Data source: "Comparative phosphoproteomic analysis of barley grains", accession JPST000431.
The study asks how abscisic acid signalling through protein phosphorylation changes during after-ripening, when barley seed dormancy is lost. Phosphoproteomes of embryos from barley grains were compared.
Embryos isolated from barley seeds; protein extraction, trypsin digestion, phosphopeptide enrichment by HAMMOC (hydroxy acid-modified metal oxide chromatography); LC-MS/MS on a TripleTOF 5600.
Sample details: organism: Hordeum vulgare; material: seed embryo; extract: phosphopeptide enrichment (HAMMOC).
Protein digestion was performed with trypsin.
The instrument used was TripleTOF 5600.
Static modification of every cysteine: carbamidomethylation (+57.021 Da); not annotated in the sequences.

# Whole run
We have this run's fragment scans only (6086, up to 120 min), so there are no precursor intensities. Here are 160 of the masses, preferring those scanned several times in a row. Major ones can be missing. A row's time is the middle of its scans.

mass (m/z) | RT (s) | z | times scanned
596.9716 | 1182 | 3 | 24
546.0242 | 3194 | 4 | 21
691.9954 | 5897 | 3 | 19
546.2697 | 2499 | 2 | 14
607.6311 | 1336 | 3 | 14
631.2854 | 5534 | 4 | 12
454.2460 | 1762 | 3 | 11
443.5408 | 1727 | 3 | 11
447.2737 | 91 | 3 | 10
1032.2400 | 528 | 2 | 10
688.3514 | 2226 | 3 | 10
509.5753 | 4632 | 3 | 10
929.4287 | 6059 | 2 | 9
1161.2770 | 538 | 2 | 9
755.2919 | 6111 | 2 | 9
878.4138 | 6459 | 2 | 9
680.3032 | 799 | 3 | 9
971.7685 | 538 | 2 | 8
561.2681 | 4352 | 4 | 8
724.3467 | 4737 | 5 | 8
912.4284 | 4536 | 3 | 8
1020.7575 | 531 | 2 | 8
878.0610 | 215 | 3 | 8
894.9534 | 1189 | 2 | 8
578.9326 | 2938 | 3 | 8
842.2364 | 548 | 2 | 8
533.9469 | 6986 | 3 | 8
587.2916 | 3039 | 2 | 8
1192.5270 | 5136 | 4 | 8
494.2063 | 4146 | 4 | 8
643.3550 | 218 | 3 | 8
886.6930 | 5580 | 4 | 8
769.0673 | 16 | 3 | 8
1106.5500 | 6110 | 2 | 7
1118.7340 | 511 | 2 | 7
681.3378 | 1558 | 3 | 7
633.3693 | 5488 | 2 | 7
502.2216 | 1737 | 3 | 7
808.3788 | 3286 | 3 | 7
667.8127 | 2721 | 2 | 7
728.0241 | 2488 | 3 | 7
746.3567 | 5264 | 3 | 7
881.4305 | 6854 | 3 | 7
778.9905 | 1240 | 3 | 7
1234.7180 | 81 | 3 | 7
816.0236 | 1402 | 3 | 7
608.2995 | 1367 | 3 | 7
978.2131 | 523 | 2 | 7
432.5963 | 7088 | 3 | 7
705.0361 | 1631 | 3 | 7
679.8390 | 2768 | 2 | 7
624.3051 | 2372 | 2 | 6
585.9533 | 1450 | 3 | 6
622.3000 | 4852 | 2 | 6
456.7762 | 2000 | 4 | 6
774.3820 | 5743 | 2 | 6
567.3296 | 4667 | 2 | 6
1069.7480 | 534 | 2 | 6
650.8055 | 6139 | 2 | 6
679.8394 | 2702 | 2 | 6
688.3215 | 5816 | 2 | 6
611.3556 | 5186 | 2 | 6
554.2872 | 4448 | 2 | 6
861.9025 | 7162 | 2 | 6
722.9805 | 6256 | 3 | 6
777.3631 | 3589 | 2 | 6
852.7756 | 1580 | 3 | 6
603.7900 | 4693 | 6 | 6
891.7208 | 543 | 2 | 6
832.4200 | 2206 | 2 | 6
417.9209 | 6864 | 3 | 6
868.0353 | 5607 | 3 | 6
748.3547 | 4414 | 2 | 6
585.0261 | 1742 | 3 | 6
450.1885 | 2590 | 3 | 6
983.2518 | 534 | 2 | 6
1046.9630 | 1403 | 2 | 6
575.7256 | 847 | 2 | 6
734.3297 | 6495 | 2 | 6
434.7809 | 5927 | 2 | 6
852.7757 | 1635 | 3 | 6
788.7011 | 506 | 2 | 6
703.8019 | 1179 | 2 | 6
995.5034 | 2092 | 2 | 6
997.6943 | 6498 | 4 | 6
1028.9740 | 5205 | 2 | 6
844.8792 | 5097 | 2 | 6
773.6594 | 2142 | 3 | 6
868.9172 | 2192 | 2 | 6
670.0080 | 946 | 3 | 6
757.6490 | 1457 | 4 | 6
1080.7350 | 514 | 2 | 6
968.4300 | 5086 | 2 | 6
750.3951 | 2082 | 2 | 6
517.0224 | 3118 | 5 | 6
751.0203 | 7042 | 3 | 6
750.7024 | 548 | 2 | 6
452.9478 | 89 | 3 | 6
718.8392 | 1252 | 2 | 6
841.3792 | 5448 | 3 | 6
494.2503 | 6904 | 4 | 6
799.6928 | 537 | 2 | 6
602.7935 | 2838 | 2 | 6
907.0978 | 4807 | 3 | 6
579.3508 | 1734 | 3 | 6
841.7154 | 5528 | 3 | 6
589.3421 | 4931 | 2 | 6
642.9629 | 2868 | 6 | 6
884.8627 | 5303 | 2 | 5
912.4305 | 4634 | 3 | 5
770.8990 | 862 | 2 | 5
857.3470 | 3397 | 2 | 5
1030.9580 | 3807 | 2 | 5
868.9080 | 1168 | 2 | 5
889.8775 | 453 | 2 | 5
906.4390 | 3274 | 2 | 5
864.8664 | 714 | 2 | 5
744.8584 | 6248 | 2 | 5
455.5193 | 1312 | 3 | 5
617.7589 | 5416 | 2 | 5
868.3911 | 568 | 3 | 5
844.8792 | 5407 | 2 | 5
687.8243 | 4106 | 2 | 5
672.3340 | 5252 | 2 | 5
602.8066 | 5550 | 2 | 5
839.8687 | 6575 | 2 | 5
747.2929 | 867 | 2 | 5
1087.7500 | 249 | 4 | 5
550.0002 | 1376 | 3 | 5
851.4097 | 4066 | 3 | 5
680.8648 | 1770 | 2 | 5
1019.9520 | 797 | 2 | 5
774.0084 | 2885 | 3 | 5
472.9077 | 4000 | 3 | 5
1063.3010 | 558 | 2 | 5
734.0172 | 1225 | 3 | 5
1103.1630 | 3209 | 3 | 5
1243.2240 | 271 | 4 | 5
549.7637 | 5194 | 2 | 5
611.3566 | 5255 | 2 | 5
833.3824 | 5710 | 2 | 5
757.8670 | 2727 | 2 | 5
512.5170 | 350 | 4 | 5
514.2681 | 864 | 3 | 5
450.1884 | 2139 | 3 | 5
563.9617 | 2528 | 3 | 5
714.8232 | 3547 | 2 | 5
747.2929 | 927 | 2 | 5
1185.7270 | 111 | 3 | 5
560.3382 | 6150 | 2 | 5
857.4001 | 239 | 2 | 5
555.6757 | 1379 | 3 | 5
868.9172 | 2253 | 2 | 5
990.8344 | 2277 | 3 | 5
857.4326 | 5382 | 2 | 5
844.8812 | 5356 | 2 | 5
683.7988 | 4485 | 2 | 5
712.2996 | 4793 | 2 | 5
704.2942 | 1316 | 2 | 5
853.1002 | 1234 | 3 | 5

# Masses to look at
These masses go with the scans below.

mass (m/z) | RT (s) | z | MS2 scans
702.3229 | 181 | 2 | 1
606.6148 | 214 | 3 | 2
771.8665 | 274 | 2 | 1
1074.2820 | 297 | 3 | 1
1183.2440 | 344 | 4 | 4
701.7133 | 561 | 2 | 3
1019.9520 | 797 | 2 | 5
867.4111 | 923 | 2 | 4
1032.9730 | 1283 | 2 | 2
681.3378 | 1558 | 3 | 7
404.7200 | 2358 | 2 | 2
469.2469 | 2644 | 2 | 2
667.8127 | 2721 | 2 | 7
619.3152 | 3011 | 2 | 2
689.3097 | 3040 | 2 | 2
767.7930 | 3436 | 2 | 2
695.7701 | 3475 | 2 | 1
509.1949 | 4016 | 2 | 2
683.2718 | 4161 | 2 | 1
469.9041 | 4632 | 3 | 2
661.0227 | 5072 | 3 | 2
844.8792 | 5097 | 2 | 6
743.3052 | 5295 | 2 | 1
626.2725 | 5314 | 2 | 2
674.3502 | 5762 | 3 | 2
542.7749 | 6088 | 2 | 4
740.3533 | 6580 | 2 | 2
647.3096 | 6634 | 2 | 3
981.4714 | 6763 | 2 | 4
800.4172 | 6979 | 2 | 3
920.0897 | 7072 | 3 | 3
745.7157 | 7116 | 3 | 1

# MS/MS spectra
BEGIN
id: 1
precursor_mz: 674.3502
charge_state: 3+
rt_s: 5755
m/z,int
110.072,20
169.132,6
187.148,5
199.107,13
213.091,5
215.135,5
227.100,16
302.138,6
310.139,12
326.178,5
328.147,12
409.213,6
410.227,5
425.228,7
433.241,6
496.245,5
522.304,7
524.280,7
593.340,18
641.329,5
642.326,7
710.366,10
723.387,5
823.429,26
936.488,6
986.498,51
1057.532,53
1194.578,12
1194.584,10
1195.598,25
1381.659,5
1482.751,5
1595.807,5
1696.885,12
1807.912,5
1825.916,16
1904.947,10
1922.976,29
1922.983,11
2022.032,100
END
Leading candidate: VPETLTSVHAYTEALFSR, 90%
Peak identities: {"522.304": "y4", "593.340": "y5 +A", "823.429": "y7 +TE", "986.498": "y8 +Y", "1057.532": "y9 +A", "1194.584": "y10 +H", "1904.947": "y17-NH3", "710.366": "b7-H2O", "641.329": "b12-H2O²⁺", "169.132": "a2", "110.072": "immonium H"}

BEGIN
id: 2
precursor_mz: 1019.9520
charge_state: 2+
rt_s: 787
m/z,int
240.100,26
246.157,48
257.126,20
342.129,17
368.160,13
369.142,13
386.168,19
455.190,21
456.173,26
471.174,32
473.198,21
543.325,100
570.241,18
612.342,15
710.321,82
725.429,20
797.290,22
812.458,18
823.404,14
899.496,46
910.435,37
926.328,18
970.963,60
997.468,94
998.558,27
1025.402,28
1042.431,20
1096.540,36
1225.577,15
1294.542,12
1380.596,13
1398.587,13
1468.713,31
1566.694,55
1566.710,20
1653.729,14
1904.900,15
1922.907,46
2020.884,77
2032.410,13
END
Leading candidate: QQESPDEEVSSLS[Phospho]PTVAR, 98%
Peak identities: {"246.157": "y2 +AR", "543.325": "y5 +PTV", "710.321": "y6 +S[Phospho]", "823.404": "y7 +L", "910.435": "y8 +S", "997.468": "y9 +S", "1096.540": "y10 +V", "1225.577": "y11 +E", "1566.710": "y14 +PDE", "1653.729": "y15 +S", "257.126": "b2 +QQ", "386.168": "b3 +E", "473.198": "b4 +S", "1042.431": "b9", "612.342": "y6-H3PO4", "725.429": "y7-H3PO4", "812.458": "y8-H3PO4", "899.496": "y9-H3PO4", "998.558": "y10-H3PO4", "1468.713": "y14-H3PO4", "240.100": "b2-NH3", "368.160": "b3-H2O", "369.142": "b3-NH3", "455.190": "b4-H2O", "456.173": "b4-NH3", "797.290": "b7-NH3", "926.328": "b8-NH3", "1025.402": "b9-NH3", "1398.587": "b13-H3PO4", "970.963": "p-H3PO4²⁺", "342.129": "internal PDE", "471.174": "internal PDEE", "570.241": "internal PDEEV"}

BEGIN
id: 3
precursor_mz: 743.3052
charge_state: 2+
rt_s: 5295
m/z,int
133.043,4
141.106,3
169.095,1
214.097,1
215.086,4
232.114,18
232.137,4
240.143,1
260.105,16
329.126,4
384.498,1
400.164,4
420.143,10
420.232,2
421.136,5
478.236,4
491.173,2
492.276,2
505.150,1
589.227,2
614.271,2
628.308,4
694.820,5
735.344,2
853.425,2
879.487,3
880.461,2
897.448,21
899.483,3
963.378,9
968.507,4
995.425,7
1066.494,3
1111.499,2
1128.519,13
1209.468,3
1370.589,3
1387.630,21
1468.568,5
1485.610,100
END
Leading candidate: CVCAPATHAGS[Phospho]FK, 95%
Peak identities: {"589.227": "y5", "995.425": "y9", "260.105": "b2 +CV", "420.143": "b3 +C", "491.173": "b4 +A", "420.232": "y4-H3PO4", "628.308": "y6-H3PO4", "897.448": "y9-H3PO4", "968.507": "y10-H3PO4", "1128.519": "y11-H3PO4", "1209.468": "y11-NH3", "133.043": "a1", "232.114": "a2", "329.126": "internal CAP", "400.164": "internal CAPA", "478.236": "internal PATHA"}

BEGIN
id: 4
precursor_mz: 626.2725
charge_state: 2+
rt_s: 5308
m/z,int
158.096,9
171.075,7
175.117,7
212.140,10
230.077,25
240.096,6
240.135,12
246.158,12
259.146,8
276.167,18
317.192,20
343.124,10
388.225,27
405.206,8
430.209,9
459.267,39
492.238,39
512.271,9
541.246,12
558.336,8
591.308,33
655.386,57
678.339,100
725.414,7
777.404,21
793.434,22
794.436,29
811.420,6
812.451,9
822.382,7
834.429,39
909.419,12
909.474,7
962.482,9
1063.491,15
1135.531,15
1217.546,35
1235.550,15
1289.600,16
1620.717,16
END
Leading candidate: [Acetyl]-AGGDSS[Phospho]PVAAAAR, 95%
Peak identities: {"175.117": "y1 +R", "246.158": "y2 +A", "317.192": "y3 +A", "388.225": "y4 +A", "459.267": "y5 +A", "558.336": "y6 +V", "655.386": "y7 +P", "822.382": "y8 +S[Phospho]", "909.419": "y9 +S", "541.246": "y11²⁺ +GD", "171.075": "b2 +[Acetyl]-AG", "343.124": "b4 +GD", "230.077": "internal GGD"}

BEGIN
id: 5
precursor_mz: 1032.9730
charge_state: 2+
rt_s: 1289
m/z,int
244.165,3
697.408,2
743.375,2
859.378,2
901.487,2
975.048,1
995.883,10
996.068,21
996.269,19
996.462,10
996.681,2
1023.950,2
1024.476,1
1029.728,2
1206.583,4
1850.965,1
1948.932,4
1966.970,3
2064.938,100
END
Leading candidate: LSSS[Phospho]PHGIPTGSS[Phospho]PIGSVPK, 20%; LSSS[Phospho]PHGIPTGSSPIGS[Phospho]VPK, 10%; LS[Phospho]SSPHGIPTGSS[Phospho]PIGSVPK, 5%; LSSS[Phospho]PHGIPTGS[Phospho]SPIGSVPK, 5%
Peak identities (first sequence): {"244.165": "y2 +PK", "1206.583": "y12", "859.378": "b8", "1023.950": "p-H2O²⁺", "1024.476": "p-NH3²⁺", "2064.938": "p"}

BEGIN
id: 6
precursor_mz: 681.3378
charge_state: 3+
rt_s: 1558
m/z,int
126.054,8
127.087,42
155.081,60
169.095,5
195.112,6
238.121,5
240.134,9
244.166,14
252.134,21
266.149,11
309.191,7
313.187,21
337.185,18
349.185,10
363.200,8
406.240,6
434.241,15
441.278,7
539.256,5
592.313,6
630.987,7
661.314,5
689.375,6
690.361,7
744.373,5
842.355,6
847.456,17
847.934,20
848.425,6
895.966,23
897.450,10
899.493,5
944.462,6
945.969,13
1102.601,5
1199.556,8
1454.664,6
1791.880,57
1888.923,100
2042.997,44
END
Leading candidate: GPPPPAAPSAPLFSTDKS[Phospho]PK, 90%
Peak identities: {"244.166": "y2 +PK", "539.256": "y4 +KS[Phospho]", "842.355": "y7 +STD", "1199.556": "y10 +PLF", "1454.664": "y13 +PSA", "944.462": "y18²⁺", "155.081": "b2 +GP", "252.134": "b3 +P", "349.185": "b4 +P", "313.187": "y3-H3PO4", "441.278": "y4-H3PO4", "744.373": "y7-H3PO4", "127.087": "a2", "240.134": "internal PAA", "266.149": "internal PPA", "337.185": "internal PPAA", "363.200": "internal PPPA", "661.314": "internal PLFSTD"}

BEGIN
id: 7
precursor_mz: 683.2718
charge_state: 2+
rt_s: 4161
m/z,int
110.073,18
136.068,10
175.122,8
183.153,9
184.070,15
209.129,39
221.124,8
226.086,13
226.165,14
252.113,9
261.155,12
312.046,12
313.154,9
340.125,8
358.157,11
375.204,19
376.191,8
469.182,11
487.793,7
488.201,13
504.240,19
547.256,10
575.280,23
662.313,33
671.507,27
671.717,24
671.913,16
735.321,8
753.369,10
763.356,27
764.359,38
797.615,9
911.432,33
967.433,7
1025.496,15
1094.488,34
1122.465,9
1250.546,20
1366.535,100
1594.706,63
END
Leading candidate: SSS[Phospho]GGFTSAENGGK, 45%; S[Phospho]SSGGFTSAENGGK, 30%; SS[Phospho]SGGFTSAENGGK, 20%
Peak identities (first sequence): {"261.155": "y3 +GGK", "375.204": "y4 +N", "504.240": "y5 +E", "575.280": "y6 +A", "662.313": "y7 +S", "763.356": "y8 +T", "967.433": "y10 +GF", "547.256": "y12-H3PO4²⁺"}

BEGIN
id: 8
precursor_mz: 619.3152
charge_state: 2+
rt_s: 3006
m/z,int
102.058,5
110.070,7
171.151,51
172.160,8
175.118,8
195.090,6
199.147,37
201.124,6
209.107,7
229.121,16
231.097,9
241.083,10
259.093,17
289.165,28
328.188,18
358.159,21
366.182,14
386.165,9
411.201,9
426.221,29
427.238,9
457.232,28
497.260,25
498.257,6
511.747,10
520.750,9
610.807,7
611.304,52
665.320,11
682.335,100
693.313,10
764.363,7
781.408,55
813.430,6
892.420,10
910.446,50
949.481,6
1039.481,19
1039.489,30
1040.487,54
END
Leading candidate: VVEEVANAHGGR, 99%
Peak identities: {"175.118": "y1 +R", "289.165": "y3 +GG", "426.221": "y4 +H", "497.260": "y5 +A", "611.304": "y6 +N", "682.335": "y7 +A", "781.408": "y8 +V", "910.446": "y9 +E", "1039.489": "y10 +E", "199.147": "b2 +VV", "328.188": "b3 +E", "457.232": "b4 +E", "949.481": "b9", "665.320": "y7-NH3", "171.151": "a2", "610.807": "p-NH3²⁺", "195.090": "internal HG", "201.124": "internal VE-CO", "229.121": "internal VE", "231.097": "internal EE-CO", "241.083": "internal EE-H2O", "259.093": "internal EE", "110.070": "immonium H"}

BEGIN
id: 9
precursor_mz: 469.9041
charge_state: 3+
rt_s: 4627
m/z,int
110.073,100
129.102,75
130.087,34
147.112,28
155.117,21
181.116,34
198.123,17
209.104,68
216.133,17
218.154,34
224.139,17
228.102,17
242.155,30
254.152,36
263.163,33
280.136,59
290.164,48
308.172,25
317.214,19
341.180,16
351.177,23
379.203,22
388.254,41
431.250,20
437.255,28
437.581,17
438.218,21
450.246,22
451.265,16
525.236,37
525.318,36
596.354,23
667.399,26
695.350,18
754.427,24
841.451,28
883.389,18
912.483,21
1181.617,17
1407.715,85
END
Leading candidate: KSS[Phospho]LASSAAHAVAK, 80%; KS[Phospho]SLASSAAHAVAK, 20%
Peak identities (first sequence): {"147.112": "y1 +K", "218.154": "y2 +A", "317.214": "y3 +V", "388.254": "y4 +A", "525.318": "y5 +H", "263.163": "y5²⁺", "596.354": "y6 +A", "667.399": "y7 +A", "754.427": "y8 +S", "841.451": "y9 +S", "912.483": "y10 +A", "216.133": "b2 +KS", "883.389": "b9", "129.102": "y1-H2O", "130.087": "y1-NH3", "290.164": "y6-NH3²⁺", "1181.617": "y13-H3PO4", "198.123": "b2-H2O", "209.104": "internal AH", "308.172": "internal HAV", "351.177": "internal AAHA", "110.073": "immonium H"}

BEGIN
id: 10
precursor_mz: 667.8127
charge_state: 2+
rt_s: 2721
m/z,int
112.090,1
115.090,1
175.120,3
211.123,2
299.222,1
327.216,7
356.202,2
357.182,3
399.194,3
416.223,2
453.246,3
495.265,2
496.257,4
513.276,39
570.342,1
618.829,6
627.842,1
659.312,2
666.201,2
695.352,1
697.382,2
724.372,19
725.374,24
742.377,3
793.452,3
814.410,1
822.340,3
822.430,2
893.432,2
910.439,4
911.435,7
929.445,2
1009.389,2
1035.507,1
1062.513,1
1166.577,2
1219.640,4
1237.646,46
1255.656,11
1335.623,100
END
Leading candidate: VARPSSGS[Phospho]PPGSR, 80%; VARPS[Phospho]SGSPPGSR, 5%; VARPSS[Phospho]GSPPGSR, 5%
Peak identities (first sequence): {"175.120": "y1 +R", "416.223": "y4 +PGS", "513.276": "y5 +P", "327.216": "b3 +VAR", "822.340": "b8", "399.194": "y4-NH3", "495.265": "y5-H2O", "496.257": "y5-NH3", "910.439": "y10-H3PO4", "724.372": "b8-H3PO4", "1062.513": "b12-H3PO4", "299.222": "a3", "618.829": "p-H3PO4²⁺", "659.312": "p-NH3²⁺"}

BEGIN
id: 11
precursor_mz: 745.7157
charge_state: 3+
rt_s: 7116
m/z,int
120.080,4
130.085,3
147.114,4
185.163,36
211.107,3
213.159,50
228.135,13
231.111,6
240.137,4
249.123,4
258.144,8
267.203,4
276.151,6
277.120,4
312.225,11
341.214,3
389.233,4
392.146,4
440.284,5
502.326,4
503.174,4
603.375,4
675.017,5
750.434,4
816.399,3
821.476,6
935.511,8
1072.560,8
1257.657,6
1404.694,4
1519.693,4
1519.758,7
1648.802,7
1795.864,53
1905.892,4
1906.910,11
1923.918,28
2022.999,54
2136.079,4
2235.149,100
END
Leading candidate: VLVQFEDFANHNAFTLLEK, 90%
Peak identities: {"147.114": "y1 +K", "276.151": "y2 +E", "389.233": "y3 +L", "502.326": "y4 +L", "603.375": "y5 +T", "750.434": "y6 +F", "821.476": "y7 +A", "935.511": "y8 +N", "1072.560": "y9 +H", "1257.657": "y11 +AN", "1519.758": "y13 +DF", "1648.802": "y14 +E", "1795.864": "y15 +F", "1923.918": "y16 +Q", "2022.999": "y17 +V", "2136.079": "y18 +L", "213.159": "b2 +VL", "312.225": "b3 +V", "440.284": "b4 +Q", "130.085": "y1-NH3", "258.144": "y2-H2O", "816.399": "y14-NH3²⁺", "1905.892": "y16-H2O", "1906.910": "y16-NH3", "185.163": "a2", "2235.149": "p", "228.135": "internal VQ", "231.111": "internal FT-H2O", "249.123": "internal FT", "277.120": "internal FE", "392.146": "internal FED", "120.080": "immonium F"}

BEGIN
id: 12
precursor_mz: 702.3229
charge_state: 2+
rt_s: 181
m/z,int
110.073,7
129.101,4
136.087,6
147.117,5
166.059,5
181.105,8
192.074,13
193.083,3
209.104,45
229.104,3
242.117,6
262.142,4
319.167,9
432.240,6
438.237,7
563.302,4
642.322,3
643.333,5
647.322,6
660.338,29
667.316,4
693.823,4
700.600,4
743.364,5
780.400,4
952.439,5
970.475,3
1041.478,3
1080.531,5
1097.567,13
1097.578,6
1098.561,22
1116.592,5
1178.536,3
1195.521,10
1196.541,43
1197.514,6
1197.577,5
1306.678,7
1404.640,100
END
Leading candidate: AHPGSLT[Phospho]PMLGDK, 95%
Peak identities: {"262.142": "y2 +DK", "319.167": "y3 +G", "432.240": "y4 +L", "660.338": "y6 +PM", "1041.478": "y9 +SLT[Phospho]", "1195.521": "y11 +PG", "209.104": "b2 +AH", "563.302": "b6", "642.322": "y6-H2O", "743.364": "y7-H3PO4", "1097.567": "y11-H3PO4", "1178.536": "y11-NH3", "181.105": "a2", "693.823": "p-NH3²⁺", "242.117": "internal PGS", "110.073": "immonium H"}

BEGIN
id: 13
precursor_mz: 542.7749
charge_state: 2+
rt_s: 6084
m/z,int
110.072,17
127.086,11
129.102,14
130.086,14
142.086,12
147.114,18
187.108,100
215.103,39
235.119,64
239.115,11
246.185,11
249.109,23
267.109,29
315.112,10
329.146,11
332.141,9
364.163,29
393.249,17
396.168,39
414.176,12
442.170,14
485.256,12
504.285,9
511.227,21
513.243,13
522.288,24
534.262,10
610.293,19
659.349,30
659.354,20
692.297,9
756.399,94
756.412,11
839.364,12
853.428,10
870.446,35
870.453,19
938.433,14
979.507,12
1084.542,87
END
Leading candidate: DVNPHEFVK, 99%
Peak identities: {"147.114": "y1 +K", "246.185": "y2 +V", "393.249": "y3 +F", "522.288": "y4 +E", "659.349": "y5 +H", "756.399": "y6 +P", "870.446": "y7 +N", "485.256": "y8²⁺ +V", "215.103": "b2 +DV", "329.146": "b3 +N", "692.297": "b6 +PHE", "839.364": "b7 +F", "938.433": "b8 +V", "129.102": "y1-H2O", "130.086": "y1-NH3", "504.285": "y4-H2O", "853.428": "y7-NH3", "187.108": "a2", "534.262": "p-NH3²⁺", "1084.542": "p", "235.119": "internal PH", "239.115": "internal HE-CO", "267.109": "internal HE", "364.163": "internal PHE", "396.168": "internal HEF-H2O", "414.176": "internal HEF", "511.227": "internal PHEF", "513.243": "internal HEFV", "610.293": "internal PHEFV", "110.072": "immonium H"}

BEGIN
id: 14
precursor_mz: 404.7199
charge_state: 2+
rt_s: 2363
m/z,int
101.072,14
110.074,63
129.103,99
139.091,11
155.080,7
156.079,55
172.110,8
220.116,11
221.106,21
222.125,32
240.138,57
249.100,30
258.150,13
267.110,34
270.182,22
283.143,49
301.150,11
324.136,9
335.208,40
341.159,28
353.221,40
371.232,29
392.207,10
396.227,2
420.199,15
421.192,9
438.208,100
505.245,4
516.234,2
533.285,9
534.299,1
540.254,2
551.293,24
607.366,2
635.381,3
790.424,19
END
Leading candidate: EKLPGQH, 95%
Peak identities: {"156.079": "y1 +H", "341.159": "y3 +GQ", "438.208": "y4 +P", "551.293": "y5 +L", "258.150": "b2 +EK", "371.232": "b3 +L", "267.110": "y2-NH3", "324.136": "y3-NH3", "420.199": "y4-H2O", "421.192": "y4-NH3", "240.138": "b2-H2O", "353.221": "b3-H2O", "283.143": "internal PGQ", "396.227": "internal LPGQ", "101.072": "immonium Q", "110.074": "immonium H"}

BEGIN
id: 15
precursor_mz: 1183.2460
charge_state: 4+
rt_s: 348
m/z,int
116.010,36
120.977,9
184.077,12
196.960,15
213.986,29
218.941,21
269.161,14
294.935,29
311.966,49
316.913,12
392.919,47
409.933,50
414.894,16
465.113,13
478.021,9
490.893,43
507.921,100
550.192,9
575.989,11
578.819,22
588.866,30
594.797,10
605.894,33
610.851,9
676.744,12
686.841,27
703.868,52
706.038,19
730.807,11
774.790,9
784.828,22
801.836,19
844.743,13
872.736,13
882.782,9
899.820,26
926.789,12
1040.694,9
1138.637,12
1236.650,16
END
Leading candidate: unknown

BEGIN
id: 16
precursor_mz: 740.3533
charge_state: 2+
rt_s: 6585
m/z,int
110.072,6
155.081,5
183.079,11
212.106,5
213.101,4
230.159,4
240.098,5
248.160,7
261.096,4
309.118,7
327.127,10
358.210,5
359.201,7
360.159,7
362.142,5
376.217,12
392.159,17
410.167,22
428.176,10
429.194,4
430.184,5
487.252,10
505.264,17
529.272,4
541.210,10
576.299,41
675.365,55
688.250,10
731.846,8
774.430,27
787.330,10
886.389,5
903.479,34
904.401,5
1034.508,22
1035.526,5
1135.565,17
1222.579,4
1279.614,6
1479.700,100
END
Leading candidate: EAGSTMEVVAEQTK, 99%
Peak identities: {"248.160": "y2 +TK", "376.217": "y3 +Q", "505.264": "y4 +E", "576.299": "y5 +A", "675.365": "y6 +V", "774.430": "y7 +V", "903.479": "y8 +E", "1034.508": "y9 +M", "1135.565": "y10 +T", "1222.579": "y11 +S", "1279.614": "y12 +G", "904.401": "b9", "358.210": "y3-H2O", "487.252": "y4-H2O", "183.079": "b2-H2O", "240.098": "b3-H2O", "327.127": "b4-H2O", "428.176": "b5-H2O", "688.250": "b7-H2O", "787.330": "b8-H2O", "886.389": "b9-H2O", "731.846": "p-NH3²⁺", "1479.700": "p", "360.159": "internal MEV"}

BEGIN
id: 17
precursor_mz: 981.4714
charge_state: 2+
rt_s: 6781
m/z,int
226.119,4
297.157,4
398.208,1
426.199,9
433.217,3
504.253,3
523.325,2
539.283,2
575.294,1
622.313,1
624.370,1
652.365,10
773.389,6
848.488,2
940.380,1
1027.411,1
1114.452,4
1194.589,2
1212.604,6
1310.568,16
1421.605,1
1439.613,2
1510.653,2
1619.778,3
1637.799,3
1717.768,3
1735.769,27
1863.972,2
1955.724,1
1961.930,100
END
Leading candidate: ILPQAEPVSSS[Phospho]PTAASGNR, 95%
Peak identities: {"433.217": "y4", "504.253": "y5 +A", "575.294": "y6 +A", "773.389": "y8 +PT", "940.380": "y9 +S[Phospho]", "1027.411": "y10 +S", "1114.452": "y11 +S", "1310.568": "y13 +PV", "1439.613": "y14 +E", "1510.653": "y15 +A", "1735.769": "y17 +PQ", "523.325": "b5", "652.365": "b6 +E", "848.488": "b8 +PV", "1212.604": "y13-H3PO4", "1421.605": "y14-H2O", "1637.799": "y17-H3PO4", "1717.768": "y17-H2O", "624.370": "a6", "1961.930": "p", "226.119": "internal PQ", "297.157": "internal PQA", "426.199": "internal PQAE"}

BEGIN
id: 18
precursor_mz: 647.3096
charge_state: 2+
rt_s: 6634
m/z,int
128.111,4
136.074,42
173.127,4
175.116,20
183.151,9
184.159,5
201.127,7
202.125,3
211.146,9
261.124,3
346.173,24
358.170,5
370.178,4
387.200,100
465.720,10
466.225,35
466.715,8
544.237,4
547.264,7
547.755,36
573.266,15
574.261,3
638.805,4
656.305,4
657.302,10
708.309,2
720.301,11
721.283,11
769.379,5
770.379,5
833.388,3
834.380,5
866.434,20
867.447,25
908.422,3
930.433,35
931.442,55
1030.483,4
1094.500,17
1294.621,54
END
Leading candidate: VTYPIM[Oxidation]ADPDR, 99%
Peak identities: {"175.116": "y1 +R", "387.200": "y3 +PD", "573.266": "y5 +AD", "720.301": "y6 +M[Oxidation]", "833.388": "y7 +I", "930.433": "y8 +P", "465.720": "y8²⁺", "201.127": "b2 +VT", "370.178": "y3-NH3", "656.305": "y6-CH4SO", "346.173": "b3-H2O", "173.127": "a2", "638.805": "p-NH3²⁺", "183.151": "internal PI-CO", "211.146": "internal PI", "261.124": "internal YP", "136.074": "immonium Y"}

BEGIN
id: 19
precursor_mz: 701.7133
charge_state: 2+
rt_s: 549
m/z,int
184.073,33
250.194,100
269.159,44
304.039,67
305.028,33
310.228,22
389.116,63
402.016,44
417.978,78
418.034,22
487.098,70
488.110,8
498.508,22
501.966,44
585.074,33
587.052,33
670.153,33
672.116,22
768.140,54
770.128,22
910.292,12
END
Leading candidate: unassigned

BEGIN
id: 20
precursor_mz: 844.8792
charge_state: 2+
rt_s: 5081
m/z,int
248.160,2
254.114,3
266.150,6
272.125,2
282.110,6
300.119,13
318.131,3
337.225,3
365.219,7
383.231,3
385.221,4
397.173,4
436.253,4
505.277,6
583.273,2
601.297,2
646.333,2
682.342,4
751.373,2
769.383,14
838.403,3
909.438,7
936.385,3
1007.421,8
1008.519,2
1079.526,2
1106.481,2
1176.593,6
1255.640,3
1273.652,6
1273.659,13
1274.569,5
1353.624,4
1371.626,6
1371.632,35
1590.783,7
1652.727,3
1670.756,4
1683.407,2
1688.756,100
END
Leading candidate: [Acetyl]-SSTPPAVAS[Phospho]PASEHTK, 99%
Peak identities: {"248.160": "y2 +TK", "385.221": "y3 +H", "601.297": "y5 +SE", "769.383": "y7 +PA", "936.385": "y8 +S[Phospho]", "1007.421": "y9 +A", "1106.481": "y10 +V", "1274.569": "y12 +PA", "1371.632": "y13 +P", "318.131": "b3 +[Acetyl]-SST", "583.273": "b6 +PPA", "682.342": "b7 +V", "751.373": "y7-H2O", "838.403": "y8-H3PO4", "909.438": "y9-H3PO4", "1008.519": "y10-H3PO4", "1176.593": "y12-H3PO4", "1273.652": "y13-H3PO4", "1353.624": "y13-H2O", "300.119": "b3-H2O", "397.173": "b4-H2O", "1688.756": "p", "266.150": "internal PPA", "365.219": "internal PPAV", "436.253": "internal PPAVA"}

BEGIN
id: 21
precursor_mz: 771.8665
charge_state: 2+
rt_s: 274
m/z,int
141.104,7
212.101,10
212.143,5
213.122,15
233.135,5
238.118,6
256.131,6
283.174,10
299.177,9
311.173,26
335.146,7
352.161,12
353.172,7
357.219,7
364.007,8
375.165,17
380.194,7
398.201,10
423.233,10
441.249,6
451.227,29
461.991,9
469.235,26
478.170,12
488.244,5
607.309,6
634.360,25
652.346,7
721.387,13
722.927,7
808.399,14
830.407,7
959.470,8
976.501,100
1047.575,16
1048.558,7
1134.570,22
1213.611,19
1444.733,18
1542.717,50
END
Leading candidate: AAS[Phospho]VSAPASSPYNLK, 90%
Peak identities: {"634.360": "y5", "721.387": "y6 +S", "976.501": "y9 +PAS", "1134.570": "y11 +SA", "357.219": "y3-NH3", "959.470": "y9-NH3", "212.101": "b3-H3PO4", "311.173": "b4-H3PO4", "398.201": "b5-H3PO4", "478.170": "b5-H2O", "469.235": "b6-H3PO4", "1542.717": "p", "238.118": "internal SAP-H2O", "256.131": "internal SAP", "375.165": "internal PYN"}

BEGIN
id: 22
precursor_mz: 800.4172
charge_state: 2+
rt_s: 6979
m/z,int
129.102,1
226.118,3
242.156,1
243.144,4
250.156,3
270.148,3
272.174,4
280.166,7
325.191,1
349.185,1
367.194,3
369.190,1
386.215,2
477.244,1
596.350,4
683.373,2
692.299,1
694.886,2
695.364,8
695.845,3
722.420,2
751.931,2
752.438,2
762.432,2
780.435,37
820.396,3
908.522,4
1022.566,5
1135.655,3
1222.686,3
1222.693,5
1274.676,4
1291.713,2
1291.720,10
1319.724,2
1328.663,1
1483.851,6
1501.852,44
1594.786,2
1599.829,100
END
Leading candidate: IPS[Phospho]SINKPSPINPR, 98%
Peak identities: {"272.174": "y2 +PR", "386.215": "y3 +N", "596.350": "y5 +PI", "683.373": "y6 +S", "780.435": "y7 +P", "908.522": "y8 +K", "1022.566": "y9 +N", "1135.655": "y10 +I", "1222.693": "y11 +S", "692.299": "b6", "820.396": "b7 +K", "1328.663": "b12", "369.190": "y3-NH3", "762.432": "y7-H2O", "1291.713": "y12-H3PO4", "694.886": "y13-H3PO4²⁺", "280.166": "b3-H3PO4", "367.194": "b4-H3PO4", "722.420": "b7-H3PO4", "1599.829": "p"}

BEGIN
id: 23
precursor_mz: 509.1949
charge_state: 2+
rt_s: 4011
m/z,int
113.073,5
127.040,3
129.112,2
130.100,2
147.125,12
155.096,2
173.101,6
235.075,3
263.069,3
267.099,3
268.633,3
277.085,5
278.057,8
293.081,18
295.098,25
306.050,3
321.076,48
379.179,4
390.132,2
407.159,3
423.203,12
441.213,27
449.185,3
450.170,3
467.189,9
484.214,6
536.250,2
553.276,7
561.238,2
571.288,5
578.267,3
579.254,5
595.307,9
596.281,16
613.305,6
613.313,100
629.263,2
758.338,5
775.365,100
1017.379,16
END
Leading candidate: unassigned

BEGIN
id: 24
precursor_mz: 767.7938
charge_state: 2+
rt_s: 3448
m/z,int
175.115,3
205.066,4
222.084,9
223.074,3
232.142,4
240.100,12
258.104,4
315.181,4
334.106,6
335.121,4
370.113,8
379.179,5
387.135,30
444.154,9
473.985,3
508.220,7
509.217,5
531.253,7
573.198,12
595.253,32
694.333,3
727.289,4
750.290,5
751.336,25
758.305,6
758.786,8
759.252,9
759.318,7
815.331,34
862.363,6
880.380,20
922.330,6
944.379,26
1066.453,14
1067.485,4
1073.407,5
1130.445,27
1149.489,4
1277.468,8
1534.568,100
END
Leading candidate: EQM[Oxidation]GEEGYSEM[Oxidation]GR, 99%
Peak identities: {"232.142": "y2 +GR", "379.179": "y3 +M[Oxidation]", "508.220": "y4 +E", "595.253": "y5 +S", "758.305": "y6 +Y", "815.331": "y7 +G", "944.379": "y8 +E", "1073.407": "y9 +E", "1130.445": "y10 +G", "1277.468": "y11 +M[Oxidation]", "258.104": "b2 +EQ", "531.253": "y5-CH4SO", "751.336": "y7-CH4SO", "880.380": "y8-CH4SO", "240.100": "b2-H2O", "387.135": "b3-H2O", "444.154": "b4-H2O", "573.198": "b5-H2O", "759.252": "b7-H2O", "922.330": "b8-H2O", "758.786": "p-H2O²⁺", "205.066": "internal M[Oxidation]G", "334.106": "internal M[Oxidation]GE"}

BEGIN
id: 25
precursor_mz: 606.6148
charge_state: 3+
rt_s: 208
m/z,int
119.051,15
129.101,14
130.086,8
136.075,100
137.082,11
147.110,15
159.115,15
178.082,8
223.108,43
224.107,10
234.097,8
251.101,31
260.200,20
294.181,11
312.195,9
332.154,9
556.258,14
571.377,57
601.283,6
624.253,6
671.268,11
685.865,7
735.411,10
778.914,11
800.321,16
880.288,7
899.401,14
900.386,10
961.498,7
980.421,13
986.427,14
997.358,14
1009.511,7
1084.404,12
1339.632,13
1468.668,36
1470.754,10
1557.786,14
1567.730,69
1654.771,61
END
Leading candidate: YSVEDSQRS[Phospho]DPTLLK, 80%; YSVEDS[Phospho]QRSDPTLLK, 15%
Peak identities (first sequence): {"147.110": "y1 +K", "260.200": "y2 +L", "571.377": "y5 +PTL", "1009.511": "y8 +RS[Phospho]D", "1339.632": "y11 +DSQ", "1468.668": "y12 +E", "1567.730": "y13 +V", "1654.771": "y14 +S", "251.101": "b2 +YS", "129.101": "y1-H2O", "130.086": "y1-NH3", "778.914": "y14-H3PO4²⁺", "332.154": "b3-H2O", "223.108": "a2", "136.075": "immonium Y"}

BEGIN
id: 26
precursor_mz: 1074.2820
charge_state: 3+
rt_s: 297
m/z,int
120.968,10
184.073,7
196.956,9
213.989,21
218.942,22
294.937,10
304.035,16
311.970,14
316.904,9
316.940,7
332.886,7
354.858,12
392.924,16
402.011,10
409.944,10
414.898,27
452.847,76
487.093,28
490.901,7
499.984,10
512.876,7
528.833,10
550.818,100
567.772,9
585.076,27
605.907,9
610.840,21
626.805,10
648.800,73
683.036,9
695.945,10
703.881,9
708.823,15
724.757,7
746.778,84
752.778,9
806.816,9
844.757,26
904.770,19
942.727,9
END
Leading candidate: unassigned

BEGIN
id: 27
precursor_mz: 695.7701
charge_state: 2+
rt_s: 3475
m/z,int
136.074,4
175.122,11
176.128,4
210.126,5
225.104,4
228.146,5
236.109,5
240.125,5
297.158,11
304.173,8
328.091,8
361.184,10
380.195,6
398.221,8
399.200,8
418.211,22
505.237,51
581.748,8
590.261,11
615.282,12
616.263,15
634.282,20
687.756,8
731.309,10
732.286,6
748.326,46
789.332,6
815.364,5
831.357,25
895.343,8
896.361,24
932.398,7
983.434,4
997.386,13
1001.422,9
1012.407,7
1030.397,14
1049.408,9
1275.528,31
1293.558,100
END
Leading candidate: GGLS[Phospho]TM[Oxidation]NESGGER, 85%; GGLST[Phospho]M[Oxidation]NESGGER, 15%
Peak identities (first sequence): {"175.122": "y1 +R", "361.184": "y3 +GE", "418.211": "y4 +G", "505.237": "y5 +S", "634.282": "y6 +E", "748.326": "y7 +N", "895.343": "y8 +M[Oxidation]", "616.263": "y6-H2O", "731.309": "y7-NH3", "210.126": "b3-H2O", "297.158": "b4-H3PO4", "932.398": "b10-H3PO4"}

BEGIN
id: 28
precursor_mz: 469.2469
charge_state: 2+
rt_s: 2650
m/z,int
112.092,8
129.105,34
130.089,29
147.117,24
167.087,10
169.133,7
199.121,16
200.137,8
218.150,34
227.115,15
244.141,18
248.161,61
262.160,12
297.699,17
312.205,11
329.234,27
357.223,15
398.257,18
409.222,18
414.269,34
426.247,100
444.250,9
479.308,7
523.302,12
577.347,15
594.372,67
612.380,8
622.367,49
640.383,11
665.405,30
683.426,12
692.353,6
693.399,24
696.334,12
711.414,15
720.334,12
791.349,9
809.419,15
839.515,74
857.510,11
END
Leading candidate: RSIS[Phospho]PVAK, 99%
Peak identities: {"218.150": "y2 +AK", "414.269": "y4 +PV", "244.141": "b2 +RS", "357.223": "b3 +I", "720.334": "b6 +S[Phospho]PV", "200.137": "y2-H2O", "227.115": "b2-NH3", "426.247": "b4-H3PO4", "523.302": "b5-H3PO4", "622.367": "b6-H3PO4", "693.399": "b7-H3PO4", "329.234": "a3"}

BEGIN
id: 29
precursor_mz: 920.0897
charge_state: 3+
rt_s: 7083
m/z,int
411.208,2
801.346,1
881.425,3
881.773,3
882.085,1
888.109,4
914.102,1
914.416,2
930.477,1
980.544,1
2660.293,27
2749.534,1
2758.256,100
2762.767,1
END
Leading candidate: RNAS[Phospho]TSSDMSSLASQGTPSNSAPLRR, 30%; RNASTS[Phospho]SDMSSLASQGTPSNSAPLRR, 10%; RNASTSS[Phospho]DMSSLASQGTPSNSAPLRR, 10%; RNAST[Phospho]SSDMSSLASQGTPSNSAPLRR, 5%
Peak identities (first sequence): {"930.477": "y18²⁺", "980.544": "y9-NH3", "411.208": "b4-H3PO4", "801.346": "b8-H3PO4", "914.102": "p-H2O³⁺", "914.416": "p-NH3³⁺", "2758.256": "p"}

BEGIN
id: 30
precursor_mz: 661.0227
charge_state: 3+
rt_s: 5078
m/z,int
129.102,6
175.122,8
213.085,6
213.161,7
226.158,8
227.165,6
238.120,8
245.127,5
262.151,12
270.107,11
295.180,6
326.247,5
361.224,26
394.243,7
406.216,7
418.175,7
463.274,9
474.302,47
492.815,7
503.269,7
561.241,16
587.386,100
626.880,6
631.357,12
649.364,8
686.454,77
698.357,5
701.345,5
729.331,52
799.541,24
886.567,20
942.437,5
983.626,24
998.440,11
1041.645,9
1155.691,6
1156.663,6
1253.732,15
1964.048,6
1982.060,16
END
Leading candidate: KPS[Phospho]PAPAPDGPSLVLLVSR, 99%
Peak identities: {"262.151": "y2 +SR", "361.224": "y3 +V", "474.302": "y4 +L", "587.386": "y5 +L", "686.454": "y6 +V", "799.541": "y7 +L", "886.567": "y8 +S", "983.626": "y9 +P", "1155.691": "y11 +DG", "226.158": "b2 +KP", "561.241": "b5 +S[Phospho]PA", "729.331": "b7 +PA", "998.440": "b10 +PDG", "245.127": "y2-NH3", "295.180": "b3-H3PO4", "463.274": "b5-H3PO4", "631.357": "b7-H3PO4", "213.085": "internal PD", "213.161": "internal LV", "270.107": "internal PDG"}

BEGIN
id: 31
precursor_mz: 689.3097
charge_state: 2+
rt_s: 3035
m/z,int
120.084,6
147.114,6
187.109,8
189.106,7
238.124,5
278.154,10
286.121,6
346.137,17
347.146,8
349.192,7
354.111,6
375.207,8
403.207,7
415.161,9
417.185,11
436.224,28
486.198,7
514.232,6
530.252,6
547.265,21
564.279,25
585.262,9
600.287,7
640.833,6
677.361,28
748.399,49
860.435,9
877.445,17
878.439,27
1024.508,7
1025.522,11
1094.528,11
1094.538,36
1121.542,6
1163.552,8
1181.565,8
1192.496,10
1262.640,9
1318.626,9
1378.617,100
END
Leading candidate: VSS[Phospho]FEALQSAMK, 75%; VS[Phospho]SFEALQSAMK, 25%
Peak identities (first sequence): {"147.114": "y1 +K", "278.154": "y2 +M", "349.192": "y3 +A", "436.224": "y4 +S", "564.279": "y5 +Q", "677.361": "y6 +L", "748.399": "y7 +A", "877.445": "y8 +E", "1024.508": "y9 +F", "187.109": "b2 +VS", "354.111": "b3 +S[Phospho]", "547.265": "y5-NH3", "120.084": "immonium F"}

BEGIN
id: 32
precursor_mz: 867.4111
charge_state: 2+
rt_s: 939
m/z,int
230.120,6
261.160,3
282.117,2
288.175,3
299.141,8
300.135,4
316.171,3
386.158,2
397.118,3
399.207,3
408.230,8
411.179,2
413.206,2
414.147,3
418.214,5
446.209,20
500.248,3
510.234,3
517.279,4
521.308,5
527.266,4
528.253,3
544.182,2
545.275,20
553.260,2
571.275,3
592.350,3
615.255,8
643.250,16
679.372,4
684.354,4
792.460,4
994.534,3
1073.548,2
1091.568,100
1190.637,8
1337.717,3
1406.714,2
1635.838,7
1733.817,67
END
Leading candidate: TQS[Phospho]FVPSDLSAIFGGK, 85%; T[Phospho]QSFVPSDLSAIFGGK, 15%
Peak identities (first sequence): {"261.160": "y3 +GGK", "408.230": "y4 +F", "521.308": "y5 +I", "592.350": "y6 +A", "679.372": "y7 +S", "792.460": "y8 +L", "994.534": "y10 +SD", "1091.568": "y11 +P", "1190.637": "y12 +V", "1337.717": "y13 +F", "397.118": "b3 +TQS[Phospho]", "544.182": "b4 +F", "643.250": "b5 +V", "1073.548": "y11-H2O", "1406.714": "y14-H3PO4", "446.209": "b4-H3PO4", "545.275": "b5-H3PO4", "615.255": "a5", "1733.817": "p", "413.206": "internal PSDL", "414.147": "internal S[Phospho]FV", "571.275": "internal PSDLSA"}

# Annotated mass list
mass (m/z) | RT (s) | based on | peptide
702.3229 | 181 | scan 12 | AHPGSLT[Phospho]PMLGDK
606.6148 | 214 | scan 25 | YSVEDSQRS[Phospho]DPTLLK (site uncertain)
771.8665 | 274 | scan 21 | AAS[Phospho]VSAPASSPYNLK
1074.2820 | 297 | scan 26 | unknown
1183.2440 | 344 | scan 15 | unknown
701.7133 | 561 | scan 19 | unknown
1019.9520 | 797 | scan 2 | QQESPDEEVSSLS[Phospho]PTVAR
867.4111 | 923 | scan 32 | TQS[Phospho]FVPSDLSAIFGGK (site uncertain)
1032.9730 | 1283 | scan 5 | LSSS[Phospho]PHGIPTGSS[Phospho]PIGSVPK (only a guess)
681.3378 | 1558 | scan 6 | GPPPPAAPSAPLFSTDKS[Phospho]PK
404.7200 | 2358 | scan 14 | EKLPGQH
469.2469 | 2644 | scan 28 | RSIS[Phospho]PVAK
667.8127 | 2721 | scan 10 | VARPSSGS[Phospho]PPGSR (site uncertain)
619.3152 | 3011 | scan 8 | VVEEVANAHGGR
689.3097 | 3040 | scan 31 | VSS[Phospho]FEALQSAMK (site uncertain)
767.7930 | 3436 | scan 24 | EQM[Oxidation]GEEGYSEM[Oxidation]GR
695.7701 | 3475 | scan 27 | GGLS[Phospho]TM[Oxidation]NESGGER (site uncertain)
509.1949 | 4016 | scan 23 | unknown
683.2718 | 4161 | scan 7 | SSS[Phospho]GGFTSAENGGK (site uncertain)
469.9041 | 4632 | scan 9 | KSS[Phospho]LASSAAHAVAK (site uncertain)
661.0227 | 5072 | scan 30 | KPS[Phospho]PAPAPDGPSLVLLVSR
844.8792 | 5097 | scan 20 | [Acetyl]-SSTPPAVAS[Phospho]PASEHTK
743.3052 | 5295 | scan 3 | CVCAPATHAGS[Phospho]FK
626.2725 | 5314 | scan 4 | [Acetyl]-AGGDSS[Phospho]PVAAAAR
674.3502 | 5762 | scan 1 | VPETLTSVHAYTEALFSR
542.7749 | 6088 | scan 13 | DVNPHEFVK
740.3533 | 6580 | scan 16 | EAGSTMEVVAEQTK
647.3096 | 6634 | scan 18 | VTYPIM[Oxidation]ADPDR
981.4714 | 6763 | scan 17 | ILPQAEPVSSS[Phospho]PTAASGNR
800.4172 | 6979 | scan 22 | IPS[Phospho]SINKPSPINPR
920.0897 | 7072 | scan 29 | RNAS[Phospho]TSSDMSSLASQGTPSNSAPLRR (only a guess)
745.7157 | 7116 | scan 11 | VLVQFEDFANHNAFTLLEK